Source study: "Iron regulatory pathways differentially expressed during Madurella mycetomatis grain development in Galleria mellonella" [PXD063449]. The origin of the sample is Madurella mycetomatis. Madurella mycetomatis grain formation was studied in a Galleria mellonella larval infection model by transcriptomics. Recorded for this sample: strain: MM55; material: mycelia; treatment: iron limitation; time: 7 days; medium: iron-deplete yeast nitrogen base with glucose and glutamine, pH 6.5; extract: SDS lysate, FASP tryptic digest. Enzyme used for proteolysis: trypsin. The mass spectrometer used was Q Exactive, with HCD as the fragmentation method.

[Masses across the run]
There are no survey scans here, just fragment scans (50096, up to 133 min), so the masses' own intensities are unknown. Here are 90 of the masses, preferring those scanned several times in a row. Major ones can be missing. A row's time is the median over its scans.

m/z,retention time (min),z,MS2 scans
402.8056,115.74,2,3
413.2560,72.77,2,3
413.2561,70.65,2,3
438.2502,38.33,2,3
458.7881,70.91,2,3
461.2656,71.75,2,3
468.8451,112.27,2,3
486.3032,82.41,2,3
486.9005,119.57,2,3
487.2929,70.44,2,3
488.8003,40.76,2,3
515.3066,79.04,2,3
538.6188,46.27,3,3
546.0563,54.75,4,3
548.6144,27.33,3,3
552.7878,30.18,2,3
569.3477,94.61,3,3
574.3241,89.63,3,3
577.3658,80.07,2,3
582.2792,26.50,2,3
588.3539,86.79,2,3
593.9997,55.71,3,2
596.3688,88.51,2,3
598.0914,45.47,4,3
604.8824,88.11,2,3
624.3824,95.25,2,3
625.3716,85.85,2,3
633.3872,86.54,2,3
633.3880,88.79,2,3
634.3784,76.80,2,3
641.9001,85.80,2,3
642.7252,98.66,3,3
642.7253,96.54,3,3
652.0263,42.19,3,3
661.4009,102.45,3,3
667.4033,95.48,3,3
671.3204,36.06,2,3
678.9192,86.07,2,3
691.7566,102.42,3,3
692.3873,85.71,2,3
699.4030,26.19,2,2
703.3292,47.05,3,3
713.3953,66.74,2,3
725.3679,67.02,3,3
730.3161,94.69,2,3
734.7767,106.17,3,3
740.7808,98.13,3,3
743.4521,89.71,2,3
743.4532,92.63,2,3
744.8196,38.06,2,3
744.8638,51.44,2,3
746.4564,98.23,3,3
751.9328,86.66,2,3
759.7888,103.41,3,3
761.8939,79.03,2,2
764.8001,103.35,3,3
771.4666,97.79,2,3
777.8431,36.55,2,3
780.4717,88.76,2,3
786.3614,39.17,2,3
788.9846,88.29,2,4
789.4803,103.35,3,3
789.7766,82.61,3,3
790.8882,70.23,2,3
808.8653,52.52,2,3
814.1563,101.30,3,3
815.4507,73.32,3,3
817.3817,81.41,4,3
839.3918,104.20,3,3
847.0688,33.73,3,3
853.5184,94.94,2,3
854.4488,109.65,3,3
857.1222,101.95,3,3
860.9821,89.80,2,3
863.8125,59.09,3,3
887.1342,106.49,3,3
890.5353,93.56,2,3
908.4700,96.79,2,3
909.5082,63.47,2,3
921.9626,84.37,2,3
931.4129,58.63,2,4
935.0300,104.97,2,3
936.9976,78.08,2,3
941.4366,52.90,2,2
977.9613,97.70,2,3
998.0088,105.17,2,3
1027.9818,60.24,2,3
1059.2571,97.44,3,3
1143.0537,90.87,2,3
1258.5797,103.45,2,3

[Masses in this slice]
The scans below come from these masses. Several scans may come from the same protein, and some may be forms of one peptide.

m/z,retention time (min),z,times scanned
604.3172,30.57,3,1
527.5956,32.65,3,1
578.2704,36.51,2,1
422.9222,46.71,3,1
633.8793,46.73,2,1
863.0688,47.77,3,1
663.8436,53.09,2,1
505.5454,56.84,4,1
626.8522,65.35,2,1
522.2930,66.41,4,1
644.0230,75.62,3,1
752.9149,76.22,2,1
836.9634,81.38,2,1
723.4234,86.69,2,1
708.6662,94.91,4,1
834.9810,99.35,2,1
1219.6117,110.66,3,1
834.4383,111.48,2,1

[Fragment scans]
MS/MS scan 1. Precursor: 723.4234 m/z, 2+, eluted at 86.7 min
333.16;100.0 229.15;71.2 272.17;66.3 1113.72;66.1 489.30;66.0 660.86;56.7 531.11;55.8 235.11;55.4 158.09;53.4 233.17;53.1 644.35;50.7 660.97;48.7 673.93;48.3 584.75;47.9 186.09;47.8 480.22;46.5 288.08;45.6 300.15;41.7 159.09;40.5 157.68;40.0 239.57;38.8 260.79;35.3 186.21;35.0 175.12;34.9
Labelled peaks:
ion	m/z
y5	489.30
b2	186.09
b3	333.16
y2-NH3	229.15
a2	158.09
internal-LDA	300.15
Call: NAFLDALVISGVVK, 35%; alternatively other, 65%

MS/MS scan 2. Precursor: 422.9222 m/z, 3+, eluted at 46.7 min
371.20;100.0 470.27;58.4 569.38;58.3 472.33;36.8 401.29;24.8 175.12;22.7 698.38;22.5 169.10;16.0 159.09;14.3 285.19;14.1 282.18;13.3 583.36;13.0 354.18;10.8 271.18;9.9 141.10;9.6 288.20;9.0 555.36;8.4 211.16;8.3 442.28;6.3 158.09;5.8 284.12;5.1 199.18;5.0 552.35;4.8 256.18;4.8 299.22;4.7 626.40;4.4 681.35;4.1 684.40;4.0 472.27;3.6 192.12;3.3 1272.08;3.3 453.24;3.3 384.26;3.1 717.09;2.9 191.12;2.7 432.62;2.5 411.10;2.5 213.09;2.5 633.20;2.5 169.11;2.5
Labelled peaks:
ion	m/z
y1	175.12
y2	288.20
y3	401.29
y4	472.33
y5	569.38
y5^2+	285.19
y6	684.40
b2	256.18
b3	371.20
b4	470.27
b5	583.36
b6	698.38
y1-NH3	158.09
y2-NH3	271.18
y3-NH3	384.26
y5-NH3	552.35
b3-NH3	354.18
b4-NH3	453.24
b6-NH3	681.35
a4	442.28
a5	555.36
internal-PA-CO	141.10
internal-PA	169.10
internal-DP	213.09
internal-PAL	282.18
internal-DPA	284.12
Call: RVDVLDPALLR, 99%

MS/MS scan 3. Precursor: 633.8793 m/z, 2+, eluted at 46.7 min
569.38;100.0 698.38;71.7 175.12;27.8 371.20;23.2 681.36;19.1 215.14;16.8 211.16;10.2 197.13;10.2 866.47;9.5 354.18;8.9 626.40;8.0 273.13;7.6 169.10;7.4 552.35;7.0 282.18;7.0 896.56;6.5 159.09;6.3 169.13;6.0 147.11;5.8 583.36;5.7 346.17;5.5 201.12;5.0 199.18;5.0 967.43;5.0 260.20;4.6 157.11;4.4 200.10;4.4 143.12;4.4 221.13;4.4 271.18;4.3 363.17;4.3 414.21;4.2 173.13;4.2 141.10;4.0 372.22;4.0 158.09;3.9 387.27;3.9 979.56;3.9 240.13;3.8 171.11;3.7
Same neutral mass as scan 2, in a different charge state and at about the same time. The peaks in common include scan 2's b3, b5, b6, y1 and y5.
Labelled peaks:
ion	m/z
y1	175.12
y5	569.38
y8	896.56
b3	371.20
b5	583.36
b6	698.38
b8	866.47
b9	979.56
y1-H2O	157.11
y1-NH3	158.09
y2-NH3	271.18
y5-NH3	552.35
b3-NH3	354.18
b6-NH3	681.36
internal-PA-CO	141.10
internal-PA	169.10
internal-PAL	282.18
Call: RVDVLDPALLR, 99%

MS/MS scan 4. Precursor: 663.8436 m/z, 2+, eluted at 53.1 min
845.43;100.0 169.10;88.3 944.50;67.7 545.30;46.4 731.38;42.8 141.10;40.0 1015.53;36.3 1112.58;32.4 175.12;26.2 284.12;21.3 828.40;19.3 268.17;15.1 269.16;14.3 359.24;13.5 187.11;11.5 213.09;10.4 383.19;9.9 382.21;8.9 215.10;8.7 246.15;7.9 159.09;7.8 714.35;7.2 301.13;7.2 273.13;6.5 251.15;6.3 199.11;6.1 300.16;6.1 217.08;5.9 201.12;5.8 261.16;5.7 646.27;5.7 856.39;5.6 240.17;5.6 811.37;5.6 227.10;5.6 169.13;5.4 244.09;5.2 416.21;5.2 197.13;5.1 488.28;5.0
Labelled peaks:
ion	m/z
y1	175.12
y2	246.15
y3	359.24
y4	488.28
y5	545.30
y6	731.38
y7	845.43
y8	944.50
y9	1015.53
y10	1112.58
b2	215.10
b4	383.19
y7-NH3	828.40
a2	187.11
internal-PA-CO	141.10
internal-PA	169.10
internal-DP	213.09
internal-PAV	268.17
internal-NW-CO	273.13
internal-DPA	284.12
internal-GEL	300.16
internal-NW	301.13
internal-PAVN	382.21
imm(W)	159.09
Call: VDPAVNWGELAR, 99%

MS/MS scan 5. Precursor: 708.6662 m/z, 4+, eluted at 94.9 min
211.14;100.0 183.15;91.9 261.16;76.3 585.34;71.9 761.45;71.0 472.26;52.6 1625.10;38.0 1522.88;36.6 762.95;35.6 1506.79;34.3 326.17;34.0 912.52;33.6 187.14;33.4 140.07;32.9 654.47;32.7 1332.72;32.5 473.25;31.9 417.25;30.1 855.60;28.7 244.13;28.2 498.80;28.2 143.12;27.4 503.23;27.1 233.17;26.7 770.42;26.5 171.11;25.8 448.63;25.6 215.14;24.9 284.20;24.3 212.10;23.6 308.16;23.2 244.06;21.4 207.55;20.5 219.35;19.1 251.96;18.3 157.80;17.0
Labelled peaks:
ion	m/z
y2	261.16
y4	417.25
y9	912.52
y14^2+	761.45
y2-NH3	244.13
b2-H2O	212.10
b3-NH3	326.17
b4-H2O	472.26
b5-H2O	585.34
Call: QTIFLPLIGLVDPDKLRPGDLIGVNK, 60%; alternatively other, 40%

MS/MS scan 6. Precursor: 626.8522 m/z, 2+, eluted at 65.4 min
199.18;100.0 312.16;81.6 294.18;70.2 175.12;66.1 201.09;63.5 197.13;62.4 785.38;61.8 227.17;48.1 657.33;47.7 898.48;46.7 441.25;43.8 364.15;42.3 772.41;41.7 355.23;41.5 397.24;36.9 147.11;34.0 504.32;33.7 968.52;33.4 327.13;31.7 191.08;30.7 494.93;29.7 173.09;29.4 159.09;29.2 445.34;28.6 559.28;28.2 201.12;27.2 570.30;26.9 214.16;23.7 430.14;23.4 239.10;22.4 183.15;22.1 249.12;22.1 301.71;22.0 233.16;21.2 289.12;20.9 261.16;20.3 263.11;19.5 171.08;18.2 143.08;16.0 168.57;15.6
Labelled peaks:
ion	m/z
y1	147.11
y2	294.18
y3	441.25
y5	657.33
y7	785.38
y8	898.48
y10^2+	570.30
b2	227.17
b3	355.23
a2	199.18
internal-SEF	364.15
Call: LLQLGASEFFK, 99%

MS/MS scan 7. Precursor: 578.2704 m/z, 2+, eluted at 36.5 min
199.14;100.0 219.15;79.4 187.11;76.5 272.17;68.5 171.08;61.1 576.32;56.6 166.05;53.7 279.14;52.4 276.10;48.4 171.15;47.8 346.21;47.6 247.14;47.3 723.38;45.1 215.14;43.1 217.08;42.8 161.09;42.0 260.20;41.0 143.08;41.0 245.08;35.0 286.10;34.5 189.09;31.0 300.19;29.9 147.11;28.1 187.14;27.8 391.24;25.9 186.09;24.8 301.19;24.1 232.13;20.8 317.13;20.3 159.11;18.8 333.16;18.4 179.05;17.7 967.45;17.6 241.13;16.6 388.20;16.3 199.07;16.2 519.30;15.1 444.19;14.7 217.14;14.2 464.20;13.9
Labelled peaks:
ion	m/z
y1	147.11
y2	260.20
y3	391.24
y5	519.30
y6	576.32
y7	723.38
y9	967.45
b2	189.09
b2-H2O	171.08
b3-H2O	286.10
a2	161.09
internal-GGA	186.09
internal-GGAM	317.13
internal-FGGA	333.16
Call: STDEFGGAMLK, 99%

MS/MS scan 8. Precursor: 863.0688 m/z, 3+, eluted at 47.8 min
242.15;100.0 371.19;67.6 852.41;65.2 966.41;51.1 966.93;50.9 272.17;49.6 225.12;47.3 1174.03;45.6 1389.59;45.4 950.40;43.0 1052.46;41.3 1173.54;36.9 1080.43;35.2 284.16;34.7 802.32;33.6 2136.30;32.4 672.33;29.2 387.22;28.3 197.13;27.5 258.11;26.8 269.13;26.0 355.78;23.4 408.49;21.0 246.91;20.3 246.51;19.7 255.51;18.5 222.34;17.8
Labelled peaks:
ion	m/z
y2	272.17
y6	852.41
y15^2+	966.41
y17^2+	1052.46
b2	242.15
b3	371.19
y5-NH3	672.33
y10-NH3	1389.59
b2-NH3	225.12
internal-QE	258.11
internal-PGN	269.13
Call: LQELTAPGNEQEFYDYTC[Carbamidomethyl]RPR, 90%

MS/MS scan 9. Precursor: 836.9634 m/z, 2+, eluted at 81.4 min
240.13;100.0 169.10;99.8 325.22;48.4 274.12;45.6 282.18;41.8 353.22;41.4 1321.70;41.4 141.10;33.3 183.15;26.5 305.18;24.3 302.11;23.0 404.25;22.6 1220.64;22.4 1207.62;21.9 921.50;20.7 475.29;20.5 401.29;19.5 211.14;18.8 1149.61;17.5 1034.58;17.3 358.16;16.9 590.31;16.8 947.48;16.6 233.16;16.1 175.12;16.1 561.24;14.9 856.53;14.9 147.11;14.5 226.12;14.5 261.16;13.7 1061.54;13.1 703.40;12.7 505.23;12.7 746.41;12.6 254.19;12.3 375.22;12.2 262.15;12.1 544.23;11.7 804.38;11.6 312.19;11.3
Labelled peaks:
ion	m/z
y1	147.11
y3	305.18
y4	404.25
y5	475.29
y6	590.31
y7	703.40
y9	947.48
y11	1207.62
b2	169.10
b3	240.13
b4	353.22
a2	141.10
a4	325.22
internal-IF-CO	233.16
internal-IF	261.16
internal-PAI	282.18
internal-IDE	358.16
Call: APAIIFIDELDAVGTK, 99%

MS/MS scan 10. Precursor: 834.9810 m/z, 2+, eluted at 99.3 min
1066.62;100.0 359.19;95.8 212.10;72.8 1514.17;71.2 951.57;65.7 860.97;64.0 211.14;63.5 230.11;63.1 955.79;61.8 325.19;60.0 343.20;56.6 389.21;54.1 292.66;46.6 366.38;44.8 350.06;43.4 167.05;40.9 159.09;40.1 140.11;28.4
Labelled peaks:
ion	m/z
y3	359.19
y10	1066.62
b2	230.11
b3	343.20
b2-H2O	212.10
b3-H2O	325.19
internal-LP	211.14
Call: QTIFLPLIGLVDPDK, 90%

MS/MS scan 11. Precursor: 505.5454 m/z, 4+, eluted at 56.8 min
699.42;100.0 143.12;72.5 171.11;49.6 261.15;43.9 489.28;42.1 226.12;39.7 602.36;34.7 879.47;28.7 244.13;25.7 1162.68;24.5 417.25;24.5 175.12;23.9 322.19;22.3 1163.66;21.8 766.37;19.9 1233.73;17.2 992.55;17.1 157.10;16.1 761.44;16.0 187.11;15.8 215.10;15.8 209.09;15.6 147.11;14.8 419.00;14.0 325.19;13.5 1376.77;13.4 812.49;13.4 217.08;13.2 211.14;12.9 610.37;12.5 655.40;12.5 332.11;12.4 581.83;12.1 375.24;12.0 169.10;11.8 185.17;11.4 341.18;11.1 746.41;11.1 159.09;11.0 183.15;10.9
Labelled peaks:
ion	m/z
y1	147.11
y2	261.15
y4	417.25
y12^2+	655.40
y14^2+	761.44
b2	171.11
y2-NH3	244.13
a2	143.12
internal-PDK	341.18
internal-PDKLR	610.37
Call: IGLVDPDKLRPGDLIGVNK, 90%

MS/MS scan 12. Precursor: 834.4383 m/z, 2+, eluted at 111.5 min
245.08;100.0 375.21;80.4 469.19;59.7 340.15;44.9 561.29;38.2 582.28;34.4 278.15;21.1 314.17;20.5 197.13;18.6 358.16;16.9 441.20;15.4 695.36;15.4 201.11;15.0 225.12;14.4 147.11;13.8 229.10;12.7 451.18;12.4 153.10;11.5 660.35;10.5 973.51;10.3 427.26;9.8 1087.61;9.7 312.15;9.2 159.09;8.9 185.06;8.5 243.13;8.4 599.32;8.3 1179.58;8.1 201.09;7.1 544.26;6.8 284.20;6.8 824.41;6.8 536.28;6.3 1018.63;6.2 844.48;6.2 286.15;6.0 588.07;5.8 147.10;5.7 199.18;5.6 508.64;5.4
Labelled peaks:
ion	m/z
y1	147.11
y2	278.15
y3	375.21
y4	561.29
y5	660.35
y7	844.48
y8	973.51
b2	225.12
b3	340.15
b4	469.19
b5	582.28
b6	695.36
b7	824.41
y4-NH3	544.26
b4-H2O	451.18
a2	197.13
a3	312.15
a4	441.20
internal-EA	201.09
internal-PM-CO	201.11
internal-PM	229.10
internal-EL	243.13
internal-DE	245.08
internal-AIV	284.20
internal-IEA	314.17
internal-IDE	358.16
internal-LIEA	427.26
imm(W)	159.09
Call: [Gln->pyro-Glu]-QIDELIEAIVWPMK, 99%

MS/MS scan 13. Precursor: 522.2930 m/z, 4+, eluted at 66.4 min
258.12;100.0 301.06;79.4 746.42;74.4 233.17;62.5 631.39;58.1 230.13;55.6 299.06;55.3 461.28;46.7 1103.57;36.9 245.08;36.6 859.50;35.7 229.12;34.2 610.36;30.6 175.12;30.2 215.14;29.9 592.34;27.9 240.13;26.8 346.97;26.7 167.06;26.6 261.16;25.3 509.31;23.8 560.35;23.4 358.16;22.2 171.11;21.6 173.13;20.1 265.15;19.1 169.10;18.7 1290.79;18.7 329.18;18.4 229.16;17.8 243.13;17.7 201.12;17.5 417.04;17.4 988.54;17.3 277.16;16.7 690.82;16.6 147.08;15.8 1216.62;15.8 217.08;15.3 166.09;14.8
Labelled peaks:
ion	m/z
y1	175.12
y4	461.28
y5	560.35
y6	631.39
y7	746.42
y8	859.50
y9	988.54
y10	1103.57
b3	329.18
b6	610.36
b2-H2O	240.13
b6-H2O	592.34
internal-IDE	358.16
Call: EKAPAIIFIDELDAVGTKR, 99%

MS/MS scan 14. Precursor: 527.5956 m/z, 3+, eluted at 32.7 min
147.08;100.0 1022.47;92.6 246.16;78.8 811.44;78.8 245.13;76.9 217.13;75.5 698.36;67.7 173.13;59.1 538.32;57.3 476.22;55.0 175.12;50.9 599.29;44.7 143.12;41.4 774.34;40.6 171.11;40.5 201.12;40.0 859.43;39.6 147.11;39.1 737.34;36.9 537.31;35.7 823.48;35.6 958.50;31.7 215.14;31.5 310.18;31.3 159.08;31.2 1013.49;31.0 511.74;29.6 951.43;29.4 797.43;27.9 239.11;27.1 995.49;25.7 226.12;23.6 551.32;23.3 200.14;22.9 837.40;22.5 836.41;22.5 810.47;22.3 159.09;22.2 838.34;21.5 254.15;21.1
Labelled peaks:
ion	m/z
y1	147.08
b2	171.11
b6	737.34
b7	836.41
b8	951.43
b8^2+	476.22
b9	1022.47
b9^2+	511.74
a2	143.12
Call: IGHEHYVDAIAEVQ, 85%; alternatively other, 15%

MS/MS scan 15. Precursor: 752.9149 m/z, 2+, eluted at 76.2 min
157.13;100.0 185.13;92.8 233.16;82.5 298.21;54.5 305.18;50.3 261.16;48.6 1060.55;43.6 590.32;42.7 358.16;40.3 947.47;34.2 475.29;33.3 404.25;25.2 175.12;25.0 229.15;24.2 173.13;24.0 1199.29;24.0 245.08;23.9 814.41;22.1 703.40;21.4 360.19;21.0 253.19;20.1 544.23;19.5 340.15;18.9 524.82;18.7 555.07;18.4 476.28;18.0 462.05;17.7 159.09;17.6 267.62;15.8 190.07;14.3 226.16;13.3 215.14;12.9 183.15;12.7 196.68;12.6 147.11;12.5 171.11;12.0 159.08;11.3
Against scan 9, this peptide measures about 168.10 Da lighter. Shared peaks include scan 9's y1, y3, y4, y5, y6, y7 and y9.
Labelled peaks:
ion	m/z
y1	147.11
y3	305.18
y4	404.25
y5	475.29
y6	590.32
y7	703.40
y9	947.47
y10	1060.55
b2	185.13
b3	298.21
a2	157.13
internal-GT	159.08
internal-AV	171.11
internal-IF-CO	233.16
internal-DE	245.08
internal-IF	261.16
internal-IDE-H2O	340.15
internal-IDE	358.16
Call: AIIFIDELDAVGTK, 99%

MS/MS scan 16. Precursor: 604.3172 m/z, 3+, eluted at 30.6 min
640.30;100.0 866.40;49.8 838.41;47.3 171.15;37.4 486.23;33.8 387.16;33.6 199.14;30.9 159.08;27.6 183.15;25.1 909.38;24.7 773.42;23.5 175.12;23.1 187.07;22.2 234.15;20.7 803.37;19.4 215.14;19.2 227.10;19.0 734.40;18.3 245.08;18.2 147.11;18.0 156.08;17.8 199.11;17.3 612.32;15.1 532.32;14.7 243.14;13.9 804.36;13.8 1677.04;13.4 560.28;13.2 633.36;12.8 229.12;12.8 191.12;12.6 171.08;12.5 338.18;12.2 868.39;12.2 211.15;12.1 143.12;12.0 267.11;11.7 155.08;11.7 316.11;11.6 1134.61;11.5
Labelled peaks:
ion	m/z
y1	147.11
y2	234.15
y6	532.32
y7	633.36
y8	734.40
b3	387.16
b4	486.23
b6	640.30
b8	866.40
a8	838.41
Call: DRDVPGPEPLTTGAAVSK as its M+1 isotope, 99%

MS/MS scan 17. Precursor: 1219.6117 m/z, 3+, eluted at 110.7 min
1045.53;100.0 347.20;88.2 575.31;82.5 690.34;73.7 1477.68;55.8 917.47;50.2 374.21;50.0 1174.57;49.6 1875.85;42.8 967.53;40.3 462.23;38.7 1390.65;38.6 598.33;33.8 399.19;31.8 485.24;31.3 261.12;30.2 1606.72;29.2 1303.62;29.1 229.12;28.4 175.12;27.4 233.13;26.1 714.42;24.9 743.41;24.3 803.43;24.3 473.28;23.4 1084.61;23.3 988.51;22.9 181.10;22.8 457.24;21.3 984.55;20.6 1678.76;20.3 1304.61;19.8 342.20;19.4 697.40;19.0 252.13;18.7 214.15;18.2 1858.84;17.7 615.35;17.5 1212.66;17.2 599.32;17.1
Labelled peaks:
ion	m/z
y1	175.12
y3	347.20
y4	462.23
y5	575.31
y6	690.34
y7	803.43
y8	917.47
y9	988.51
y10	1045.53
y11	1174.57
y12	1303.62
y13	1390.65
y14	1477.68
y15	1606.72
y18	1875.85
b5	615.35
b6	714.42
b9	984.55
b11	1212.66
y18-NH3	1858.84
b4-NH3	485.24
b5-NH3	598.33
b6-NH3	697.40
b9-NH3	967.53
a2	214.15
internal-VE	229.12
internal-PY-CO	233.13
internal-PY	261.12
internal-VEL	342.20
internal-LPY	374.21
internal-PTAE	399.19
internal-PYLV	473.28
Call: QLPYLVGNVVELLDLDPTAESSEEGANIDLDATR, 99%

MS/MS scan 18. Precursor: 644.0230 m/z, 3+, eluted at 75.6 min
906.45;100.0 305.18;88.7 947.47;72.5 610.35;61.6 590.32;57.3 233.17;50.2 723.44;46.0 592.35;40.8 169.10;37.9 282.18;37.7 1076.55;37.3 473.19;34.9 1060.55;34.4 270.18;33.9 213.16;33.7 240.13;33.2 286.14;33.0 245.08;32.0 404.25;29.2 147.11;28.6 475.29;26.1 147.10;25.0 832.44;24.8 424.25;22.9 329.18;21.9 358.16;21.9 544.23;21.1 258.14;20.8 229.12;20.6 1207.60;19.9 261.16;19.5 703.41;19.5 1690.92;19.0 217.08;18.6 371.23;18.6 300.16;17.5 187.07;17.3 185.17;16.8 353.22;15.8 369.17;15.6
Compared with scan 13, this peptide measures about 156.10 Da lighter. The peaks in common include that scan's b3 and b6. Moved by the same mass: that scan's y4 to 305.18 (y3 here), y5 to 404.25 (y4 here), y6 to 475.29 (y5 here), y7 to 590.32 (y6 here), y8 to 703.41 (y7 here).
Labelled peaks:
ion	m/z
y1	147.11
y3	305.18
y4	404.25
y5	475.29
y6	590.32
y7	703.41
y8	832.44
y9	947.47
y10	1060.55
b2	258.14
b3	329.18
b6	610.35
b7	723.44
b2-H2O	240.13
b6-H2O	592.35
b7-H2O^2+	353.22
internal-AP	169.10
internal-DA	187.07
internal-DE-CO	217.08
internal-ID	229.12
internal-DE	245.08
internal-PAI	282.18
internal-DAV	286.14
internal-LDA	300.16
internal-IDE	358.16
internal-DELD	473.19
Call: EKAPAIIFIDELDAVGTK, 99%

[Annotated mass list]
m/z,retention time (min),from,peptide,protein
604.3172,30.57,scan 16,DRDVPGPEPLTTGAAVSK as its M+1 isotope,NADPH-dependent diflavin oxidoreductase 1 (A0A150ASP4)
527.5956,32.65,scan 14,IGHEHYVDAIAEVQ,26S proteasome regulatory subunit 6A (A0A175WA79)
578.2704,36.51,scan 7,STDEFGGAMLK,26S proteasome regulatory subunit 6A (A0A175WA79)
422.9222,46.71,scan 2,RVDVLDPALLR,26S proteasome regulatory subunit 6A (A0A175WA79)
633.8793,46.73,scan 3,RVDVLDPALLR,26S proteasome regulatory subunit 6A (A0A175WA79)
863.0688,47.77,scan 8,LQELTAPGNEQEFYDYTC[Carbamidomethyl]RPR,NADPH-dependent diflavin oxidoreductase 1 (A0A150ASP4)
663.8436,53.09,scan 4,VDPAVNWGELAR,26S proteasome regulatory subunit 6A (A0A175WA79)
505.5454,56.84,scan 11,IGLVDPDKLRPGDLIGVNK,26S proteasome regulatory subunit 6A (A0A175WA79)
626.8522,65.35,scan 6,LLQLGASEFFK,NADPH-dependent diflavin oxidoreductase 1 (A0A150ASP4)
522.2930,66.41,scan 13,EKAPAIIFIDELDAVGTKR,26S proteasome regulatory subunit 6A (A0A175WA79)
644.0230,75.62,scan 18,EKAPAIIFIDELDAVGTK,26S proteasome regulatory subunit 6A (A0A175WA79)
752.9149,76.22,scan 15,AIIFIDELDAVGTK,26S proteasome regulatory subunit 6A (A0A175WA79)
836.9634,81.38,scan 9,APAIIFIDELDAVGTK,26S proteasome regulatory subunit 6A (A0A175WA79)
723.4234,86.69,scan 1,NAFLDALVISGVVK (only a guess),"NADPH-dependent diflavin oxidoreductase 1 (A0A150ASP4), if the peptide is right"
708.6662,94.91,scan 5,QTIFLPLIGLVDPDKLRPGDLIGVNK (uncertain),"26S proteasome regulatory subunit 6A (A0A175WA79), if the peptide is right"
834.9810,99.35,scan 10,QTIFLPLIGLVDPDK,26S proteasome regulatory subunit 6A (A0A175WA79)
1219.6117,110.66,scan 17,QLPYLVGNVVELLDLDPTAESSEEGANIDLDATR,26S proteasome regulatory subunit 6A (A0A175WA79)
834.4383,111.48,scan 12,[Gln->pyro-Glu]-QIDELIEAIVWPMK,26S proteasome regulatory subunit 6A (A0A175WA79)

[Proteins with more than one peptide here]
- Scans 2, 3, 4, 7, 9, 10, 11, 12, 13, 14, 15, 17 and 18: 12 peptides of 26S proteasome regulatory subunit 6A (MMYC01_202687, A0A175WA79). These scans cover residues 98-131, 144-169, 208-221, 291-309, 348-358, 389-411 and 429-442 of its 453 residues. Scan 5 may belong here too.
- Scans 6, 8 and 16: 3 peptides of NADPH-dependent diflavin oxidoreductase 1 (MMYC01_200134, A0A150ASP4). These scans cover residues 132-142, 441-461 and 631-648 of its 736 residues. Scan 1 may belong here too.